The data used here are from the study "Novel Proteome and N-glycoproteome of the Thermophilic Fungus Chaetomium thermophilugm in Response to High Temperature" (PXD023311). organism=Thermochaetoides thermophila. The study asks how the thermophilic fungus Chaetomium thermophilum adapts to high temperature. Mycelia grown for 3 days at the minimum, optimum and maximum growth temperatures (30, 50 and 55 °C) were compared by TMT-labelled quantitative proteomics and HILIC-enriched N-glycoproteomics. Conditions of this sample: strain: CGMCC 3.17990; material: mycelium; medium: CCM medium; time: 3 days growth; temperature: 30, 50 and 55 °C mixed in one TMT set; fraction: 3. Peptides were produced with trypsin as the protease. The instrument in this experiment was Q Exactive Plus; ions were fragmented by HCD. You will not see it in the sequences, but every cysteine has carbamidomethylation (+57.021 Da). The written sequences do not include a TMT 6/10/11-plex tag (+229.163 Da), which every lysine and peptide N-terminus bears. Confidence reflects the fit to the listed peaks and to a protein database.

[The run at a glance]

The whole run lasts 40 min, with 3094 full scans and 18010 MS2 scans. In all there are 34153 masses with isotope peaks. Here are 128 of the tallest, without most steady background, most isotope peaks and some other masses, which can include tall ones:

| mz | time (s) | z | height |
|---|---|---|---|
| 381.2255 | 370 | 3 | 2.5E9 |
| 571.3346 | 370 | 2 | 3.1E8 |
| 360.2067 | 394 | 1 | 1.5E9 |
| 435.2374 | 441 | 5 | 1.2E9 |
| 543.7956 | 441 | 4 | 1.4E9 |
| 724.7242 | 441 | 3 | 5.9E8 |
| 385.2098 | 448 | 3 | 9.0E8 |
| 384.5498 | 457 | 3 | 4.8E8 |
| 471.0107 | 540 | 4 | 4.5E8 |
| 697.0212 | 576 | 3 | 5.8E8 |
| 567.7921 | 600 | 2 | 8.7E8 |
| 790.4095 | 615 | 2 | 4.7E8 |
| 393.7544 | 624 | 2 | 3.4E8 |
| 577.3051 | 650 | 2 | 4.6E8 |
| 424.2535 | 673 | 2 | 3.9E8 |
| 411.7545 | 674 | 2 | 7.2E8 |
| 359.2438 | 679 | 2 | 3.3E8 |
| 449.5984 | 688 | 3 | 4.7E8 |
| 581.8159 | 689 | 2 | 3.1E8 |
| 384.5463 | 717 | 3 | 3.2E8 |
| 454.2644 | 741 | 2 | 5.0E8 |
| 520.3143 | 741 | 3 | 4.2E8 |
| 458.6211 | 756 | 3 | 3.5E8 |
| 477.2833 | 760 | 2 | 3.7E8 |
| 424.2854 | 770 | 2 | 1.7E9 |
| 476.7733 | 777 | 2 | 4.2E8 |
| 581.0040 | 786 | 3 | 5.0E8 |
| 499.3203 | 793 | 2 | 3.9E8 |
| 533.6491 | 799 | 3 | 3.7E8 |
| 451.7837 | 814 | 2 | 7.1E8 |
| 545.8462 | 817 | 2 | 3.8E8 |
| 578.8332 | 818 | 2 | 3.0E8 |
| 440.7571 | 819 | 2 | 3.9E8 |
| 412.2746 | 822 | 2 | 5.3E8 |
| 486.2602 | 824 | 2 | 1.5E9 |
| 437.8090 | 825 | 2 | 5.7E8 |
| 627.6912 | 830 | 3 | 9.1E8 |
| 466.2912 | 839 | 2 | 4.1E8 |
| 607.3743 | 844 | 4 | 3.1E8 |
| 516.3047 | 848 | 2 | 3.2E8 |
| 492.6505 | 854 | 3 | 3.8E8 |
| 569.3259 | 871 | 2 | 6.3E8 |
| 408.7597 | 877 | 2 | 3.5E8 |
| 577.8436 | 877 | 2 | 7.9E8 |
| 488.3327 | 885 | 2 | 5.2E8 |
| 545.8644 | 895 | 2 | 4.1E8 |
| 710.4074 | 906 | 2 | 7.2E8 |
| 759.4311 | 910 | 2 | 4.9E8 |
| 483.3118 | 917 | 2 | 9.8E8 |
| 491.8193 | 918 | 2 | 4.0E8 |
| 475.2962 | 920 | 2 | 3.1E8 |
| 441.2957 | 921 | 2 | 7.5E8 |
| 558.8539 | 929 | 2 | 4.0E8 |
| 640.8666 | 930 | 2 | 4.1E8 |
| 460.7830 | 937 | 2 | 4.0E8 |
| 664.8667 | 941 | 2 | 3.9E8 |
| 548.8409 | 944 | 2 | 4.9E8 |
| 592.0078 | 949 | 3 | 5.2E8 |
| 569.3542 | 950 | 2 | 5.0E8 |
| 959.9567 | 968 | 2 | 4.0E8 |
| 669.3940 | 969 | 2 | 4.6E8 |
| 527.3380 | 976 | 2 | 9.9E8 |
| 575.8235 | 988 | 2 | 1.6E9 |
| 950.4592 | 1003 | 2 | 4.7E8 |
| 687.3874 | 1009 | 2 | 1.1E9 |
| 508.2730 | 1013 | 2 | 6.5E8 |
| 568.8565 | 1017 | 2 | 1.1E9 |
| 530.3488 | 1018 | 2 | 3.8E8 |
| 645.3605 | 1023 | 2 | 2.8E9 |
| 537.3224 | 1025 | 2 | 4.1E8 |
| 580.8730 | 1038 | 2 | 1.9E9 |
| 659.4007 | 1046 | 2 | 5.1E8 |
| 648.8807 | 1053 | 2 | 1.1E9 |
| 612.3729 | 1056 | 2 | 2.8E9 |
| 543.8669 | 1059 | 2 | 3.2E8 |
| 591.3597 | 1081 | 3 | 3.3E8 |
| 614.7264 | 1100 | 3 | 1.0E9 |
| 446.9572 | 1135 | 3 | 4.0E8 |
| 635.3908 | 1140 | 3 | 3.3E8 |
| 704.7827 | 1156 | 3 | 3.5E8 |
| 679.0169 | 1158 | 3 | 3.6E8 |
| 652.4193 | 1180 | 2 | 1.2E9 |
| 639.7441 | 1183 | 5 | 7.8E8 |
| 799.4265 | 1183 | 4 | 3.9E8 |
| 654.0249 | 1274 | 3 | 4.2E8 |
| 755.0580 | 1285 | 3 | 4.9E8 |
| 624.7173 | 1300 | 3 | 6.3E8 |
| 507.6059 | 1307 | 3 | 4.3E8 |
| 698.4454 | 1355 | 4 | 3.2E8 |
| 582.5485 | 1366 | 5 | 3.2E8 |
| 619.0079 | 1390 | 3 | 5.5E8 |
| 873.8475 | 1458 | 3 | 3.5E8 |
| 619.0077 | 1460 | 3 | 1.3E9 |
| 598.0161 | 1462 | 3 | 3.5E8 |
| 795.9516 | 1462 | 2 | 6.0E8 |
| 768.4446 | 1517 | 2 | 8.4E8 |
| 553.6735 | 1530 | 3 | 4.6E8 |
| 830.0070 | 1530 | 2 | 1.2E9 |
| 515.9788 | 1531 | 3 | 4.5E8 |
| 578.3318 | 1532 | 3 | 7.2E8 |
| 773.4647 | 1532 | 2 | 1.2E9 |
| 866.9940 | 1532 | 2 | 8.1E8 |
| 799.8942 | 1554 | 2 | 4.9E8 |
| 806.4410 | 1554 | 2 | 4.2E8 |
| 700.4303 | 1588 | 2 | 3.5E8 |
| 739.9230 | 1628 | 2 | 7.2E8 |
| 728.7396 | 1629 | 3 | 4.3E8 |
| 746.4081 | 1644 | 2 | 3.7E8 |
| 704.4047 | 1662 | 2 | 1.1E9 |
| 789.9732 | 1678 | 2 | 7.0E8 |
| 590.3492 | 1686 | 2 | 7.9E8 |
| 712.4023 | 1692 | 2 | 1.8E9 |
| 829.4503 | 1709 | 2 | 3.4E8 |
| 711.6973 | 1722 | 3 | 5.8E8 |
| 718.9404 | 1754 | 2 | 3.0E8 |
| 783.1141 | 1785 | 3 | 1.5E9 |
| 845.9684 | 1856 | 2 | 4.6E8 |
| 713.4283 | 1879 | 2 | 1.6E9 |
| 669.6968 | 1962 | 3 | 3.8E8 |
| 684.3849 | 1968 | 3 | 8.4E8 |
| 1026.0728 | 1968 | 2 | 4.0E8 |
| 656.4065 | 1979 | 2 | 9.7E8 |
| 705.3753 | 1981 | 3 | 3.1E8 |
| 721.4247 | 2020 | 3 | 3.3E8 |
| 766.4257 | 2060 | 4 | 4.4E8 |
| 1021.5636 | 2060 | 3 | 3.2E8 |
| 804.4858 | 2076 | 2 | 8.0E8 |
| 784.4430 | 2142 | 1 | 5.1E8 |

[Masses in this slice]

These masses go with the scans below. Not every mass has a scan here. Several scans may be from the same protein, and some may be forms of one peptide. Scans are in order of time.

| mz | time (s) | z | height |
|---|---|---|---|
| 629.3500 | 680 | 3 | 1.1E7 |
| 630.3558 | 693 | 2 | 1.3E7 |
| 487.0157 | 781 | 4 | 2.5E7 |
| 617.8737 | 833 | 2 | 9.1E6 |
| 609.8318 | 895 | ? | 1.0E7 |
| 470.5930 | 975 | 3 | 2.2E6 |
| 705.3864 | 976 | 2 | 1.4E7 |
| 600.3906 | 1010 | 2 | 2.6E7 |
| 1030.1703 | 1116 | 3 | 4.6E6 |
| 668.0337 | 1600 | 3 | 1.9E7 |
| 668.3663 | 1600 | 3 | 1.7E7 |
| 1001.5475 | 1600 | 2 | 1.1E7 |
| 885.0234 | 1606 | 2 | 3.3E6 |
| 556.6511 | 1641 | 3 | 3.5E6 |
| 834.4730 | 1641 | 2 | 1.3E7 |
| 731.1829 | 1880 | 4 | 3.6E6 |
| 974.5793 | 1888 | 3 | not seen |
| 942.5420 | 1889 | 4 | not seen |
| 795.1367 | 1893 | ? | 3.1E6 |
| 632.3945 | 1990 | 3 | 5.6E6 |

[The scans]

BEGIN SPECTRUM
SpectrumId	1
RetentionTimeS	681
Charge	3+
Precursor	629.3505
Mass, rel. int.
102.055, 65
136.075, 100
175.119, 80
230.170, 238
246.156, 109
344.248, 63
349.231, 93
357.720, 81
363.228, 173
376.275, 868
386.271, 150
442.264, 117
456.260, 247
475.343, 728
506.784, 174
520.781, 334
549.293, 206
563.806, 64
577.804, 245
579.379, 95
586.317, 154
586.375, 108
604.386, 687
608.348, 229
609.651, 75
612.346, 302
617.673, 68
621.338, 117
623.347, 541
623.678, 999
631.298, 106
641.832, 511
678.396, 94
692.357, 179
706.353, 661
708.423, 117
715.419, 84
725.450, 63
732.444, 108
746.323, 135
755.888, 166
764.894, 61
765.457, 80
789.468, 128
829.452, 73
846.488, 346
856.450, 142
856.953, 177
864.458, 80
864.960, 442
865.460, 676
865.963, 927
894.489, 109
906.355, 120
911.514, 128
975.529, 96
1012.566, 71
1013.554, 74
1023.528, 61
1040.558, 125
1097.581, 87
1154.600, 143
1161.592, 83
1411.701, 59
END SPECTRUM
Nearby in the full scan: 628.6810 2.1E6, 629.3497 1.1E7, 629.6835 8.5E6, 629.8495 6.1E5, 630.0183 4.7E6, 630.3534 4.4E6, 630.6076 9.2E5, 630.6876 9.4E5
Putative IDs: {"RPLEGEEGGQEVK": 0.99}
Protein: Mitochondrial GTPase 2-like protein (CTHT_0030040, G0S8I8, Chaetomium thermophilum)
Explained peaks:
102.055 → Imm-E
230.170 → whole tag
357.720 → y4-H2O++
363.228 → b4++
376.275 → y1
386.271 → b1
456.260 → b6++
475.343 → y2
520.781 → b7++
549.293 → b8++
577.804 → b9++
579.379 → b3-NH3
586.375 → y3-H2O
604.386 → y3
623.347 → p-H2O+++
623.678 → p-NH3+++
641.832 → b10++
706.353 → b11++
708.423 → b4-NH3
715.419 → y4-NH3
725.450 → b4
732.444 → y4
755.888 → b12++
789.468 → y5
846.488 → y6
894.489 → b6-NH3
911.514 → b6
975.529 → y7
1012.566 → a7
1023.528 → b7-NH3
1040.558 → b7
1097.581 → b8
1154.600 → b9
1161.592 → y9
1411.701 → b11

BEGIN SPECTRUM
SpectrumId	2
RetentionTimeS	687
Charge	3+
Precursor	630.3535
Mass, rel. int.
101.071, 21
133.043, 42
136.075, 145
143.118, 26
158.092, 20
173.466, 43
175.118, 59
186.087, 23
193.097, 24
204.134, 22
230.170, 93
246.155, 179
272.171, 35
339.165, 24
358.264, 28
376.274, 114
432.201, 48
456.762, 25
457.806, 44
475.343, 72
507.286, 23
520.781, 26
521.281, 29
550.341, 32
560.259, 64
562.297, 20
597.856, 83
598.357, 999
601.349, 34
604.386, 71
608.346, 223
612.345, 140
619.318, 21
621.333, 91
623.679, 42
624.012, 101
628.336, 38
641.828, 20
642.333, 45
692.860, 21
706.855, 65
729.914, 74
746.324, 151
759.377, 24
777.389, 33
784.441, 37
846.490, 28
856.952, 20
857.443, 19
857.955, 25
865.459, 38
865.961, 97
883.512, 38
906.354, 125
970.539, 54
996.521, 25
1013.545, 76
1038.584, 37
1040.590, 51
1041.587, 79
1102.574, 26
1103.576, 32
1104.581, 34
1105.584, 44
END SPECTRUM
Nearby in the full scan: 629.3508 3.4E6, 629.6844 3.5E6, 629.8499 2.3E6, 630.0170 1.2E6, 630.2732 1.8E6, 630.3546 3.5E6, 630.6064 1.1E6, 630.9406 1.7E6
Putative IDs: {"RPLEGEEGGQEVK with an M+3 precursor": 0.65}
Protein: Mitochondrial GTPase 2-like protein (CTHT_0030040, G0S8I8, Chaetomium thermophilum), if the peptide is right
Explained peaks:
101.071 → Imm-Q
230.170 → whole tag
358.264 → y1-H2O
376.274 → y1
475.343 → y2
520.781 → b7++
521.281 → b7++ 13C
604.386 → y3
623.679 → p-NH3+++
624.012 → p-NH3+++ 13C
641.828 → b10++
642.333 → b10++ 13C
846.490 → y6
1104.581 → y8
1105.584 → y8 13C

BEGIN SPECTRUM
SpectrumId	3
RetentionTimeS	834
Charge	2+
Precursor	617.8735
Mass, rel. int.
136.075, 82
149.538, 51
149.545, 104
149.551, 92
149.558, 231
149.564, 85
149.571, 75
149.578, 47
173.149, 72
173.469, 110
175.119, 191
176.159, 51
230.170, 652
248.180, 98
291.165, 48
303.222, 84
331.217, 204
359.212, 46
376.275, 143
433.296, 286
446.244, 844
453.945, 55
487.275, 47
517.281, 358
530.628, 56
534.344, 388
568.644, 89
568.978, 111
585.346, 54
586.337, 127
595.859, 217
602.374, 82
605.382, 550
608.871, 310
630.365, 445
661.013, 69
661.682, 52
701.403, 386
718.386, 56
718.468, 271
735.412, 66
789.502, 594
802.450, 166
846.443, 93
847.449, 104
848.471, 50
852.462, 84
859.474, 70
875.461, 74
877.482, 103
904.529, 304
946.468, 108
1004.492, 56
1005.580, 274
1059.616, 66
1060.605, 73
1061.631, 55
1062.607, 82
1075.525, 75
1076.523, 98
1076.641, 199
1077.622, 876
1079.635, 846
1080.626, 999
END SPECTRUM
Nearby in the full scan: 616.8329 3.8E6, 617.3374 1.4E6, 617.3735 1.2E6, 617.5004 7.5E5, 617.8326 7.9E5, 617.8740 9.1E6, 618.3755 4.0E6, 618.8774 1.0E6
Putative IDs: {"TDALATGK": 0.99}
Protein: Serine hydrolase-like protein (CTHT_0028350, G0S7J3, Chaetomium thermophilum)
Explained peaks:
230.170 → whole tag
303.222 → a1
331.217 → b1
376.275 → y1
433.296 → y2
446.244 → b2
517.281 → b3
534.344 → y3
602.374 → a4
605.382 → y4
608.871 → p-H2O++
630.365 → b4
701.403 → b5
718.468 → y5
789.502 → y6
802.450 → b6
859.474 → b7
904.529 → y7

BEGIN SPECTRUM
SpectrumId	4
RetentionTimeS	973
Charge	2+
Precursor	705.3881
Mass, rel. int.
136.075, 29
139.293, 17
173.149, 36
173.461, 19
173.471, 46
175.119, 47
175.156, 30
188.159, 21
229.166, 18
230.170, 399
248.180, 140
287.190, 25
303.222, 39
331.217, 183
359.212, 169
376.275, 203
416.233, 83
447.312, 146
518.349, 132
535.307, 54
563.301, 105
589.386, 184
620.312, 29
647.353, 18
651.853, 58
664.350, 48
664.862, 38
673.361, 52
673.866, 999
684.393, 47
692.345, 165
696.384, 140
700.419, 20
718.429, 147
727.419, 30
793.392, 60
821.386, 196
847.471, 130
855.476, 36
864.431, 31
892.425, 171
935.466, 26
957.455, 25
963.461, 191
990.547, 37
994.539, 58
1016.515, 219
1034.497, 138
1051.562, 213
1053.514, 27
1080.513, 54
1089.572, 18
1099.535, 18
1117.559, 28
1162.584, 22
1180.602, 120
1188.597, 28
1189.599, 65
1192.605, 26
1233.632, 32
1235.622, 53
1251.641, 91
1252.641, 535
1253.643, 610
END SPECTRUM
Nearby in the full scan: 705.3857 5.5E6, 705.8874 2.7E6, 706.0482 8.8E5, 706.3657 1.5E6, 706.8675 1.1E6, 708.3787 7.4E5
Putative IDs: {"EGFEEAAAK": 0.99}
Protein: Glycerol-3-phosphate O-acyltransferase-like protein (CTHT_0041240, G0SA73, Chaetomium thermophilum)
Explained peaks:
230.170 → whole tag
331.217 → a1
359.212 → b1
376.275 → y1
416.233 → b2
447.312 → y2
518.349 → y3
535.307 → a3
563.301 → b3
589.386 → y4
664.350 → a4
692.345 → b4
696.384 → p-H2O++
700.419 → y5-H2O
718.429 → y5
793.392 → a5
821.386 → b5
847.471 → y6
864.431 → a6
892.425 → b6
935.466 → a7
963.461 → b7
994.539 → y7
1034.497 → b8
1051.562 → y8
Probable second peptide in the scan: TPGLEQYAM(ox)R/2 at m/z 705.87, with y1 175.119, b5 727.419, b6 855.476, y9 1080.513, b8 1089.572

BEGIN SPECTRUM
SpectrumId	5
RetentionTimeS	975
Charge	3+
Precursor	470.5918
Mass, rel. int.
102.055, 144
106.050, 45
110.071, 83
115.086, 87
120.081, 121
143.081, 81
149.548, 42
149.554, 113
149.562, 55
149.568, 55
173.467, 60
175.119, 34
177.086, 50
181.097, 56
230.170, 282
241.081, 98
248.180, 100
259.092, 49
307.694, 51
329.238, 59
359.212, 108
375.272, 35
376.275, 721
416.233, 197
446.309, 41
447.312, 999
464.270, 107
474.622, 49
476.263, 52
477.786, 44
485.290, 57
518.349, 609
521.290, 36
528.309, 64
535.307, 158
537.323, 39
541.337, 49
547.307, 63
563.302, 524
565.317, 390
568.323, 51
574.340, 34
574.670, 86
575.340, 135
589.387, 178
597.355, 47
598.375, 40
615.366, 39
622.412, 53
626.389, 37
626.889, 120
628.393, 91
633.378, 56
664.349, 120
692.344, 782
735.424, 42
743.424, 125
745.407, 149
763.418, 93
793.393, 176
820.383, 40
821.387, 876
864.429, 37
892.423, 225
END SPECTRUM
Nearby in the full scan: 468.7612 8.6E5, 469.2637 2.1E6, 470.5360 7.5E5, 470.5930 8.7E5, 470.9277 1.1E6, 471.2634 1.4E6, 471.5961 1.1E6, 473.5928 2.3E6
Same neutral mass as scan 4, in a different charge state and at about the same time. The peaks in common include that scan's b3, b4, b5, b6, y1, y2, y3 and y4.
Putative IDs: {"EGFEEAAAK": 0.99}
Protein: Glycerol-3-phosphate O-acyltransferase-like protein (CTHT_0041240, G0SA73, Chaetomium thermophilum)
Explained peaks:
102.055 → Imm-E
115.086 → internal AA-CO
120.081 → Imm-F
143.081 → internal AA
230.170 → whole tag
241.081 → internal EE-H2O
259.092 → internal EE
359.212 → b1
376.275 → y1
416.233 → b2
447.312 → y2
518.349 → y3
535.307 → a3
563.302 → b3
589.387 → y4
664.349 → a4
692.344 → b4
793.393 → a5
821.387 → b5
864.429 → a6
892.423 → b6

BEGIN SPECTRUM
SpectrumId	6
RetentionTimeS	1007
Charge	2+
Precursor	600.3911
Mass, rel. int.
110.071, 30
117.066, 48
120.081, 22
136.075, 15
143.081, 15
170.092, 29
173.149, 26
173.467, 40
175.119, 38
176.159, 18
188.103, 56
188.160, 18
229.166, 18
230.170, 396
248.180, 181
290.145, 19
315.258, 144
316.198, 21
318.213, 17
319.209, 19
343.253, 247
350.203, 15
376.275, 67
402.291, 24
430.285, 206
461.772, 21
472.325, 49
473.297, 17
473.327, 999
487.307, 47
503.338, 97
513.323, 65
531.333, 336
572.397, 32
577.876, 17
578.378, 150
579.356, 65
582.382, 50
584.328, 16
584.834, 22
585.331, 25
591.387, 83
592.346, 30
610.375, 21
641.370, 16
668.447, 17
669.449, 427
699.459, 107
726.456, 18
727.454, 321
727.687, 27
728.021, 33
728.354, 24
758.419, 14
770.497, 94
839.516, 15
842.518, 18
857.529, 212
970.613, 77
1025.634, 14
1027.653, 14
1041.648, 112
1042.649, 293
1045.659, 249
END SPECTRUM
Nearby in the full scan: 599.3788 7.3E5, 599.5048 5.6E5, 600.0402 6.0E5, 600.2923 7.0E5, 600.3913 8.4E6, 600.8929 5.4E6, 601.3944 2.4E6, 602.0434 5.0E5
Putative IDs: {"LSTPVPK": 0.99}
Protein: LsmAD domain-containing protein (CTHT_0015730, G0S224, Chaetomium thermophilum)
Explained peaks:
230.170 → whole tag
315.258 → a1
343.253 → b1
376.275 → y1
402.291 → a2
430.285 → b2
473.327 → y2
503.338 → a3
513.323 → b3-H2O
531.333 → b3
572.397 → y3
591.387 → p-H2O++
610.375 → b4-H2O
669.449 → y4
699.459 → a5
727.454 → b5
770.497 → y5
839.516 → y6-H2O
857.529 → y6

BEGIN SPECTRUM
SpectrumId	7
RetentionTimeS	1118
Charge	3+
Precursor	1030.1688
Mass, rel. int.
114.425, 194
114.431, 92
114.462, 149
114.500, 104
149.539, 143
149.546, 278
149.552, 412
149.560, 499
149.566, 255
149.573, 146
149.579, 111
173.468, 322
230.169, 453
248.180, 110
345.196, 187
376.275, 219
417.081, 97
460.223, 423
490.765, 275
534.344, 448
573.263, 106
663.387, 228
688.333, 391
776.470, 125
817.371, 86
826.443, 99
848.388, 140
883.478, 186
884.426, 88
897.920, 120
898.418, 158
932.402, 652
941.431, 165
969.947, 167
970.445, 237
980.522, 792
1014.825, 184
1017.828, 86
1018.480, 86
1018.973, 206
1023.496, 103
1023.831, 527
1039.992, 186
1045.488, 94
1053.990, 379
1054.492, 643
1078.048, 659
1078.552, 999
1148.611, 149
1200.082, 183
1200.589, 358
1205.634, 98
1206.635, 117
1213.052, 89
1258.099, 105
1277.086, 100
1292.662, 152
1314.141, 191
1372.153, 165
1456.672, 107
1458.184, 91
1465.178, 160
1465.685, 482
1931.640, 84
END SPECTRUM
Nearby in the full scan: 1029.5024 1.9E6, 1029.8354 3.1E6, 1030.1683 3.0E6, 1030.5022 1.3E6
Putative IDs: {"DDIDEDGRFTNTSVSGPAPGYEGTK with an M+2 precursor": 0.99}
Protein: Glycerol-3-phosphate O-acyltransferase-like protein (CTHT_0041240, G0SA73, Chaetomium thermophilum)
Explained peaks:
230.169 → whole tag
345.196 → b1
376.275 → y1
460.223 → b2
490.765 → y7++
534.344 → y3
573.263 → b8++
663.387 → y4
688.333 → b4
817.371 → b5
826.443 → y5
848.388 → b13++
883.478 → y6
897.920 → b14++
898.418 → b14++ 13C
932.402 → b6
941.431 → b15++
969.947 → b16++
970.445 → b16++ 13C
980.522 → y7
1018.480 → b17++
1018.973 → b17++ 13C
1023.496 → p-H2O+++
1023.831 → p-NH3+++
1045.488 → b18-NH3++
1053.990 → b18++
1054.492 → b18++ 13C
1078.048 → y19++
1078.552 → y19++ 13C
1148.611 → y9
1200.082 → y21++
1200.589 → y21++ 13C
1205.634 → y10
1206.635 → y10 13C
1277.086 → b22++
1292.662 → y11
1314.141 → y23++

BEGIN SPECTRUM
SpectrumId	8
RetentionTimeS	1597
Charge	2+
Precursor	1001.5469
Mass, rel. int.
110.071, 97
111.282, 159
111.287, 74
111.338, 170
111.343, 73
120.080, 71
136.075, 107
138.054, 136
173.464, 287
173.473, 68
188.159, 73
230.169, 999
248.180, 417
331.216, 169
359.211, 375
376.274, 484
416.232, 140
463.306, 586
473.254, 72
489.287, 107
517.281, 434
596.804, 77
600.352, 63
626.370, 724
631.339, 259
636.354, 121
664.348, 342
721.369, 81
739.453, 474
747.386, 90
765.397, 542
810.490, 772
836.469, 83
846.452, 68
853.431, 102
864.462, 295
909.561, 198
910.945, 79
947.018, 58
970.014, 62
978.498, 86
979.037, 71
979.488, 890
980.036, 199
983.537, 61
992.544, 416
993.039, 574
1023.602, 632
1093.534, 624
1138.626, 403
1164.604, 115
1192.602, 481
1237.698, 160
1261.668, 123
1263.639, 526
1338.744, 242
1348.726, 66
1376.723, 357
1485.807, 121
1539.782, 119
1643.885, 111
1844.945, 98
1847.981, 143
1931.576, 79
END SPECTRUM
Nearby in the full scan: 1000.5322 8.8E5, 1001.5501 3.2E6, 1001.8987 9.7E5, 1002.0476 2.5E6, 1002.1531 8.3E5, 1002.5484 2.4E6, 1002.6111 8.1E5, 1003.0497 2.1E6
Putative IDs: {"EGTFTVDNVALYSK": 0.99}
Protein: Serine hydrolase-like protein (CTHT_0028350, G0S7J3, Chaetomium thermophilum)
Explained peaks:
120.080 → Imm-F
136.075 → Imm-Y
230.169 → whole tag
331.216 → a1
359.211 → b1
376.274 → y1
416.232 → b2
463.306 → y2
489.287 → a3
517.281 → b3
626.370 → y3
636.354 → a4
664.348 → b4
739.453 → y4
747.386 → b5-H2O
765.397 → b5
810.490 → y5
836.469 → a6
846.452 → b6-H2O
864.462 → b6
909.561 → y6
979.488 → b7
992.544 → p-H2O++
993.039 → p-NH3++
1023.602 → y7
1093.534 → b8
1138.626 → y8
1164.604 → a9
1192.602 → b9
1237.698 → y9
1263.639 → b10
1338.744 → y10
1348.726 → a11
1376.723 → b11
1485.807 → y11
1539.782 → b12
1643.885 → y13

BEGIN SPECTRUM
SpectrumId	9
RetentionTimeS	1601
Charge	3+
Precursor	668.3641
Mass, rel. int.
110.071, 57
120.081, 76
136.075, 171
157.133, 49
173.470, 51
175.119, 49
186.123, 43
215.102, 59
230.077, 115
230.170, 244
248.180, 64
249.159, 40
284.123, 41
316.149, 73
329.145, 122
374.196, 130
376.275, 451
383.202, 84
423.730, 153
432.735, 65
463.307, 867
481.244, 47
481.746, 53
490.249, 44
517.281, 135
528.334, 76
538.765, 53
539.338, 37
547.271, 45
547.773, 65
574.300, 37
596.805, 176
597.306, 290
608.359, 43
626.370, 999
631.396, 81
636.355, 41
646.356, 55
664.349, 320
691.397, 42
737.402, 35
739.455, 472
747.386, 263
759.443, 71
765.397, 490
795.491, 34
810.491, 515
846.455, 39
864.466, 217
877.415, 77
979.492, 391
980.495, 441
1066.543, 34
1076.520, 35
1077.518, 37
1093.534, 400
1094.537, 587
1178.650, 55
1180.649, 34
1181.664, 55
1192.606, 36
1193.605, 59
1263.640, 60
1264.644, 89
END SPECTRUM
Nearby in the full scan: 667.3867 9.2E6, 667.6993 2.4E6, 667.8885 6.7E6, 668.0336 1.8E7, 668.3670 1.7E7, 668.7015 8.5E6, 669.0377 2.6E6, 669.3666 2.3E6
Putative IDs: {"EGTFTVDNVALYSK with an M+1 precursor": 0.90}
Protein: Serine hydrolase-like protein (CTHT_0028350, G0S7J3, Chaetomium thermophilum)
Explained peaks:
120.081 → Imm-F
136.075 → Imm-Y
215.102 → internal VD
230.077 → internal DN
230.170 → whole tag
316.149 → internal TVD
329.145 → internal VDN
376.275 → y1
463.307 → y2
517.281 → b3
608.359 → y3-H2O
626.370 → y3
636.355 → a4
664.349 → b4
737.402 → a5
739.455 → y4
747.386 → b5-H2O
765.397 → b5
810.491 → y5
846.455 → b6-H2O
864.466 → b6
979.492 → b7
980.495 → b7 13C
1093.534 → b8
1094.537 → b8 13C
1192.606 → b9
1193.605 → b9 13C
1263.640 → b10
1264.644 → b10 13C

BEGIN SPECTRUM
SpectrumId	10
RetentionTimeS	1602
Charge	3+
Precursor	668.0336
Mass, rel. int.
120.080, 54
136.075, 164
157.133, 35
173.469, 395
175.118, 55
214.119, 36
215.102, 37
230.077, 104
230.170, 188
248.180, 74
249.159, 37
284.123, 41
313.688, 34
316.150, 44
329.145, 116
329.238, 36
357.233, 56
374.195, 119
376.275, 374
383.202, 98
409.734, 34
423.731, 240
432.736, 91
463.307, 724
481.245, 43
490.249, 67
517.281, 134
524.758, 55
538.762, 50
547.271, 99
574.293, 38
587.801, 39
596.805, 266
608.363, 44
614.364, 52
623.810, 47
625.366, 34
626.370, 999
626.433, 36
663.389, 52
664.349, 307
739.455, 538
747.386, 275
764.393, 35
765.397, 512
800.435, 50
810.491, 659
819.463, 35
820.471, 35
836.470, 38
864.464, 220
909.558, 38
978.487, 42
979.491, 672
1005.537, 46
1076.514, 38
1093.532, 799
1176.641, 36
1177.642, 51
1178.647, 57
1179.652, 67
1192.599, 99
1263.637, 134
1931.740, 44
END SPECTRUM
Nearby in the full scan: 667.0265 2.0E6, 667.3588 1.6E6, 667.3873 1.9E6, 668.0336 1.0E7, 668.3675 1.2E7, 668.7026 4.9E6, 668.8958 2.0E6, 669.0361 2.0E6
Same neutral mass as scan 8, in a different charge state and at about the same time. Shared peaks include that scan's b9, b10, y1, y2, y3, y4, y5 and y6.
Putative IDs: {"EGTFTVDNVALYSK": 0.99}
Protein: Serine hydrolase-like protein (CTHT_0028350, G0S7J3, Chaetomium thermophilum)
Explained peaks:
120.080 → Imm-F
136.075 → Imm-Y
214.119 → internal NV
215.102 → internal VD
230.077 → internal DN
230.170 → whole tag
313.688 → y3++
316.150 → internal TVD
329.145 → internal VDN
376.275 → y1
463.307 → y2
517.281 → b3
608.363 → y3-H2O
626.370 → y3
664.349 → b4
739.455 → y4
747.386 → b5-H2O
765.397 → b5
810.491 → y5
836.470 → a6
864.464 → b6
909.558 → y6
979.491 → b7
1076.514 → b8-NH3
1093.532 → b8
1192.599 → b9
1263.637 → b10

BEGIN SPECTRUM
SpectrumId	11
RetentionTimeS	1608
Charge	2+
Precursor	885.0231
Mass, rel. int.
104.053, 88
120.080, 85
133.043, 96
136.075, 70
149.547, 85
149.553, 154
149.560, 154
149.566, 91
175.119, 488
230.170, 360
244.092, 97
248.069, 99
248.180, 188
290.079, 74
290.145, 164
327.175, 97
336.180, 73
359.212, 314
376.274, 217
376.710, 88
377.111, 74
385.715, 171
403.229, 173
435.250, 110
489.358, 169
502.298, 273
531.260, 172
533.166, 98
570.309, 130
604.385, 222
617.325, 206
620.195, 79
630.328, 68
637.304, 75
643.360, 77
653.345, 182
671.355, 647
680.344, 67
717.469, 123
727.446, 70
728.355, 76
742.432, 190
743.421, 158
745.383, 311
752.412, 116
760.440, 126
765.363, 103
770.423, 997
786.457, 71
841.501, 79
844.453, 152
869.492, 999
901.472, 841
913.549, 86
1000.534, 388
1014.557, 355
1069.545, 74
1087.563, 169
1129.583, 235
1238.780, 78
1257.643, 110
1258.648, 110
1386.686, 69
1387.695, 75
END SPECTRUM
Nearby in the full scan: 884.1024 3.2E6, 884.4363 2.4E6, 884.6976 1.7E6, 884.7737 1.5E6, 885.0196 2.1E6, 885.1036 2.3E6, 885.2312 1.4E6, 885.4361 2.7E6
Putative IDs: {"GEDVIISVPVGTVVR": 0.90}
Protein: Mitochondrial GTPase 2-like protein (CTHT_0030040, G0S8I8, Chaetomium thermophilum)
Explained peaks:
175.119 → y1
230.170 → whole tag
531.260 → b3
630.328 → b4
727.446 → y7
913.549 → y9
1238.780 → y12

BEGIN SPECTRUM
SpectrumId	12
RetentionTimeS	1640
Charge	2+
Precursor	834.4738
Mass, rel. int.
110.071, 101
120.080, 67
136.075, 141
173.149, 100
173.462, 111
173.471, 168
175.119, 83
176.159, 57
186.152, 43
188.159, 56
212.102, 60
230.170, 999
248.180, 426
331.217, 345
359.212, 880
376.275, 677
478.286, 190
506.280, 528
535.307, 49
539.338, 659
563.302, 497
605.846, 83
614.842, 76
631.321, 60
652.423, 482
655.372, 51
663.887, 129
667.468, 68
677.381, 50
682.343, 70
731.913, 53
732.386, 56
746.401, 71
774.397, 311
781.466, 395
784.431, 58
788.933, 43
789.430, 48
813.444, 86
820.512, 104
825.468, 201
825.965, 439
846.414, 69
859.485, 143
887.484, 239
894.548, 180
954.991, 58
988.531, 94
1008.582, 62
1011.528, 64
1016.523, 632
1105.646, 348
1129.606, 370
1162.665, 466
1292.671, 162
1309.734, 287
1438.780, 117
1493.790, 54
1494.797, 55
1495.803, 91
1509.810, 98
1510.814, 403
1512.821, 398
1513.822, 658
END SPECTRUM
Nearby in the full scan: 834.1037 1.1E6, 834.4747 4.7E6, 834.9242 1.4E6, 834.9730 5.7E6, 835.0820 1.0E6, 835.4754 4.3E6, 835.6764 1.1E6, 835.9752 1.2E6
Putative IDs: {"EFGPNLEIYK": 0.99}
Protein: Metallo-beta-lactamase domain-containing protein (CTHT_0048770, G0SB38, Chaetomium thermophilum)
Explained peaks:
120.080 → Imm-F
136.075 → Imm-Y
212.102 → internal PN
230.170 → whole tag
331.217 → a1
359.212 → b1
376.275 → y1
478.286 → a2
506.280 → b2
535.307 → a3
539.338 → y2
563.302 → b3
652.423 → y3
655.372 → y9++
746.401 → a5
774.397 → b5
781.466 → y4
825.468 → p-H2O++
825.965 → p-NH3++
859.485 → a6
887.484 → b6
894.548 → y5
988.531 → a7
1008.582 → y6
1016.523 → b7
1105.646 → y7
1129.606 → b8
1162.665 → y8
1292.671 → b9
1309.734 → y9

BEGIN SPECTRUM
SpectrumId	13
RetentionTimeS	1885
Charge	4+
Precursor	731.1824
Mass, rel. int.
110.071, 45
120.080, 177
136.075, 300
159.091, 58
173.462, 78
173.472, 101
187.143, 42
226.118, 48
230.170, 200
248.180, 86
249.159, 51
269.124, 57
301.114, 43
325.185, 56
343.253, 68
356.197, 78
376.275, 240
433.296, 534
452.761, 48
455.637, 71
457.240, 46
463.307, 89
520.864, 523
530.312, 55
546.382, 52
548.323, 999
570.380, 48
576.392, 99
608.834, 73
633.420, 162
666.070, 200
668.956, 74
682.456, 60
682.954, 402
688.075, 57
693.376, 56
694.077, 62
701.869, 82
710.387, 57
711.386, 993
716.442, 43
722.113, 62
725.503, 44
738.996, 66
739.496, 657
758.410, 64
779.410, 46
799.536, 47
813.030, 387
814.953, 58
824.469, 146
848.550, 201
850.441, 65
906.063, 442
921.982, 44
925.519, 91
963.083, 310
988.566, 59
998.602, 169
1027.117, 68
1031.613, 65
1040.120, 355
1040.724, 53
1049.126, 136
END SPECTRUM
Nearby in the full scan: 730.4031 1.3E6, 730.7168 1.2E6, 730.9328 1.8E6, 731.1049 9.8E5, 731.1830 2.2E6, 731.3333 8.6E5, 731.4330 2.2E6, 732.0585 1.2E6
Putative IDs: {"LVQIKPQVLFADNATLYN(deam)GK with an M+1 precursor": 0.90}
Protein: Acetoacetate-CoA ligase-like protein (CTHT_0026510, G0S6K2, Chaetomium thermophilum)
Explained peaks:
120.080 → Imm-F
136.075 → Imm-Y
226.118 → internal PQ
230.170 → whole tag
301.114 → internal ADN
325.185 → internal PQV
343.253 → b1
356.197 → y4++
376.275 → y1
433.296 → y2
520.864 → b5++
530.312 → y3-H2O
548.323 → y3
570.380 → b3
633.420 → b7++
682.954 → b8++
693.376 → y4-H2O
711.386 → y4
739.496 → b9++
813.030 → b10++
824.469 → y5
848.550 → b11++
906.063 → b12++
925.519 → y6
963.083 → b13++
998.602 → b14++
1040.120 → b15-H2O++
1040.724 → b5
1049.126 → b15++

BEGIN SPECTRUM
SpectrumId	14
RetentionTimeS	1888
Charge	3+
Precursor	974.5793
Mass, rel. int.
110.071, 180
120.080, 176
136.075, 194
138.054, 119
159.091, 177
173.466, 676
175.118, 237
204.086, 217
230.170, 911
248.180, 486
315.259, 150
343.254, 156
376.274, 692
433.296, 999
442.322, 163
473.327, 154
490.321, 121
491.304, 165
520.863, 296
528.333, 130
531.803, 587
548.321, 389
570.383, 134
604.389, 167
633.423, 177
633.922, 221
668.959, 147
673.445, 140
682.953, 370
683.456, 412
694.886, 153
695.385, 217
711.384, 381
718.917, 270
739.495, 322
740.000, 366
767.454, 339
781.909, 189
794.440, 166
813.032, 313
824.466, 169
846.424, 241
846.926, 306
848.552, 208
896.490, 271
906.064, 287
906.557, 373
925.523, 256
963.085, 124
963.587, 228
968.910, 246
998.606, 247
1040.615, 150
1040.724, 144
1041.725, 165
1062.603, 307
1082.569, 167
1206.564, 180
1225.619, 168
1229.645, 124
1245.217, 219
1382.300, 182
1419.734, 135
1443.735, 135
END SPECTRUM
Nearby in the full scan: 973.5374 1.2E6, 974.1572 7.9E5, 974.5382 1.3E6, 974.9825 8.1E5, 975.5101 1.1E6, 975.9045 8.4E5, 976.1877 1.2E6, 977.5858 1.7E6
Putative IDs: {"LVQIKPQVLFADNATLYN(deam)GK with an M+1 precursor": 0.90}
Protein: Acetoacetate-CoA ligase-like protein (CTHT_0026510, G0S6K2, Chaetomium thermophilum)
Explained peaks:
120.080 → Imm-F
136.075 → Imm-Y
230.170 → whole tag
315.259 → a1
343.254 → b1
376.274 → y1
433.296 → y2
442.322 → b2
520.863 → b5++
548.321 → y3
570.383 → b3
633.423 → b7++
633.922 → b7++ 13C
682.953 → b8++
683.456 → b4
711.384 → y4
739.495 → b9++
740.000 → b9++ 13C
813.032 → b10++
824.466 → y5
848.552 → b11++
906.064 → b12++
906.557 → b12++ 13C
925.523 → y6
963.085 → b13++
963.587 → b13++ 13C
998.606 → b14++
1040.615 → b15-NH3++
1040.724 → b5
1041.725 → b5 13C
1225.619 → y9
1443.735 → y11

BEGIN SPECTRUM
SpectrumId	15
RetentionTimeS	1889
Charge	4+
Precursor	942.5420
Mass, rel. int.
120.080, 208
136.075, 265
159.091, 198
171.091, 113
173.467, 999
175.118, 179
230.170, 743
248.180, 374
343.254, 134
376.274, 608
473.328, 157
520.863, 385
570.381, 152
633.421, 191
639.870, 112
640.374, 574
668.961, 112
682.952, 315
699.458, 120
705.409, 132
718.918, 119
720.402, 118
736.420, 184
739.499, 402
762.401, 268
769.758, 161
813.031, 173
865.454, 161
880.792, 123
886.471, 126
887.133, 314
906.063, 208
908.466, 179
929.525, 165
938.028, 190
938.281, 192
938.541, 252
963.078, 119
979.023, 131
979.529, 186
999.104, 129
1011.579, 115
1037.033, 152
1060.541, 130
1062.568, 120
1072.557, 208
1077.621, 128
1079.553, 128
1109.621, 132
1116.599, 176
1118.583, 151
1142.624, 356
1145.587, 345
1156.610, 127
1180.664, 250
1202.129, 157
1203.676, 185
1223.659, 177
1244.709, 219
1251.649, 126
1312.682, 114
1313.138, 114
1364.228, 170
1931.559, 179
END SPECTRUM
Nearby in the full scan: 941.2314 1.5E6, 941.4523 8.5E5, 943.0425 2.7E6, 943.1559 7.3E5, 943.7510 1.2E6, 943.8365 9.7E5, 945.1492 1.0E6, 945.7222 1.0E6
Putative IDs: {"LVQIKPQVLFADNATLYN(deam)GKEWSSK": 0.95}
Protein: Acetoacetate-CoA ligase-like protein (CTHT_0026510, G0S6K2, Chaetomium thermophilum)
Explained peaks:
120.080 → Imm-F
136.075 → Imm-Y
159.091 → Imm-W
230.170 → whole tag
343.254 → b1
376.274 → y1
520.863 → b5++
570.381 → b3
633.421 → b7++
640.374 → y7++
682.952 → b8++
736.420 → y4
739.499 → b9++
813.031 → b10++
865.454 → y5
886.471 → y11++
906.063 → b12++
938.028 → p-H2O++++
938.281 → p-NH3++++
963.078 → b13++
979.023 → y13++
979.529 → y13++ 13C
1145.587 → y16++
1202.129 → y17++
1244.709 → b18++
1251.649 → y18++
1364.228 → y20++

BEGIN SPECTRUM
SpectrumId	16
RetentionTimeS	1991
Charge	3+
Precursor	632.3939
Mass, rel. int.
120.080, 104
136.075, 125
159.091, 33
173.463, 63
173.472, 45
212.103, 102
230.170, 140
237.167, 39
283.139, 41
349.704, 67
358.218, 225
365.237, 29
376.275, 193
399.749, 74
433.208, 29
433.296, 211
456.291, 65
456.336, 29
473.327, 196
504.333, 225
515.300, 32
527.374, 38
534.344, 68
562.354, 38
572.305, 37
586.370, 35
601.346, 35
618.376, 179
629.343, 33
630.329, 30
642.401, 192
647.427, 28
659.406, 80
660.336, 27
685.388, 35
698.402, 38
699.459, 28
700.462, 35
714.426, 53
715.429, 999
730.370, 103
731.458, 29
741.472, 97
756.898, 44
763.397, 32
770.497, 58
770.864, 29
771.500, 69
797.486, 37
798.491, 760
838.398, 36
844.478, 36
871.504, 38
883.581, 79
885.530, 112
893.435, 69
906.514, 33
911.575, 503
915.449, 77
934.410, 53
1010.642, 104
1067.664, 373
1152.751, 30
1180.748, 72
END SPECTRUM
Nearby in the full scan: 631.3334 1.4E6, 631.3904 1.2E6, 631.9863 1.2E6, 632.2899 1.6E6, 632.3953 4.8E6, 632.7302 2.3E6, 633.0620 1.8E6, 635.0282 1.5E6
Putative IDs: {"LLADVGLVGLPNAGK": 0.99}
Protein: Mitochondrial GTPase 2-like protein (CTHT_0030040, G0S8I8, Chaetomium thermophilum)
Explained peaks:
212.103 → internal PN
230.170 → whole tag
283.139 → internal PNA
349.704 → y5-NH3++
358.218 → y5++
376.275 → y1
433.296 → y2
456.336 → b2
504.333 → y3
527.374 → b3
601.346 → y4-NH3
618.376 → y4
642.401 → b4
698.402 → y5-NH3
715.429 → y5
741.472 → b5
770.497 → a6
798.491 → b6
883.581 → a7
885.530 → y7
911.575 → b7
1010.642 → b8
1067.664 → b9
1152.751 → a10
1180.748 → b10

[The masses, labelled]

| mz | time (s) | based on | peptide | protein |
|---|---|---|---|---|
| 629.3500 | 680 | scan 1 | RPLEGEEGGQEVK | Mitochondrial GTPase 2-like protein (G0S8I8) |
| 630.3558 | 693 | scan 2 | RPLEGEEGGQEVK with an M+3 precursor (uncertain) | Mitochondrial GTPase 2-like protein (G0S8I8), if the peptide is right |
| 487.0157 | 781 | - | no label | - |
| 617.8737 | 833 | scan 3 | TDALATGK | Serine hydrolase-like protein (G0S7J3) |
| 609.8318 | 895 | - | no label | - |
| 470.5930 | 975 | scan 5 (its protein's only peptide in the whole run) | EGFEEAAAK | Glycerol-3-phosphate O-acyltransferase-like protein (G0SA73) (rests on one peptide) |
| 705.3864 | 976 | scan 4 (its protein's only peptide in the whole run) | EGFEEAAAK | Glycerol-3-phosphate O-acyltransferase-like protein (G0SA73) (rests on one peptide) |
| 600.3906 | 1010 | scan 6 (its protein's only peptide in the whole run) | LSTPVPK | LsmAD domain-containing protein (G0S224) (rests on one peptide) |
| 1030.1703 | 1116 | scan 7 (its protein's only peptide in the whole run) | DDIDEDGRFTNTSVSGPAPGYEGTK with an M+2 precursor | Glycerol-3-phosphate O-acyltransferase-like protein (G0SA73) (rests on one peptide) |
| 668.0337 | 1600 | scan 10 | EGTFTVDNVALYSK | Serine hydrolase-like protein (G0S7J3) |
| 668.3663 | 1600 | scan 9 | EGTFTVDNVALYSK with an M+1 precursor | Serine hydrolase-like protein (G0S7J3) |
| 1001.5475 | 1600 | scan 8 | EGTFTVDNVALYSK | Serine hydrolase-like protein (G0S7J3) |
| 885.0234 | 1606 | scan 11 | GEDVIISVPVGTVVR | Mitochondrial GTPase 2-like protein (G0S8I8) |
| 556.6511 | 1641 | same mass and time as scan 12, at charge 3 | EFGPNLEIYK | Metallo-beta-lactamase domain-containing protein (G0SB38) |
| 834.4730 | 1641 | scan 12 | EFGPNLEIYK | Metallo-beta-lactamase domain-containing protein (G0SB38) |
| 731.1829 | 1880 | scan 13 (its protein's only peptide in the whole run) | LVQIKPQVLFADNATLYN(deam)GK with an M+1 precursor | Acetoacetate-CoA ligase-like protein (G0S6K2) (rests on one peptide) |
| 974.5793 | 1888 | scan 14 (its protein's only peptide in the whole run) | LVQIKPQVLFADNATLYN(deam)GK with an M+1 precursor | Acetoacetate-CoA ligase-like protein (G0S6K2) (rests on one peptide) |
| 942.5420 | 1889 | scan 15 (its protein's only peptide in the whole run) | LVQIKPQVLFADNATLYN(deam)GKEWSSK | Acetoacetate-CoA ligase-like protein (G0S6K2) (rests on one peptide) |
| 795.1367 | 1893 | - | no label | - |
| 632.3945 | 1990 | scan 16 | LLADVGLVGLPNAGK | Mitochondrial GTPase 2-like protein (G0S8I8) |

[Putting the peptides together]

- Scans 1, 11 and 16: 3 peptides of Mitochondrial GTPase 2-like protein (CTHT_0030040, G0S8I8, Chaetomium thermophilum). These scans cover residues 158-172, 304-318 and 1059-1071 of its 1423 residues. Scan 2 may belong here too.
- Scans 3, 8, 9 and 10: 2 peptides of Serine hydrolase-like protein (CTHT_0028350, G0S7J3, Chaetomium thermophilum). These scans cover residues 6-19 and 216-223 of its 317 residues.
- Scans 4, 5 and 7: 2 peptides of Glycerol-3-phosphate O-acyltransferase-like protein (CTHT_0041240, G0SA73, Chaetomium thermophilum). These scans cover residues 177-201 and 687-695 of its 759 residues.
- Scans 13, 14 and 15: 2 peptides of Acetoacetate-CoA ligase-like protein (CTHT_0026510, G0S6K2, Chaetomium thermophilum). These scans cover residues 188-212 of its 688 residues.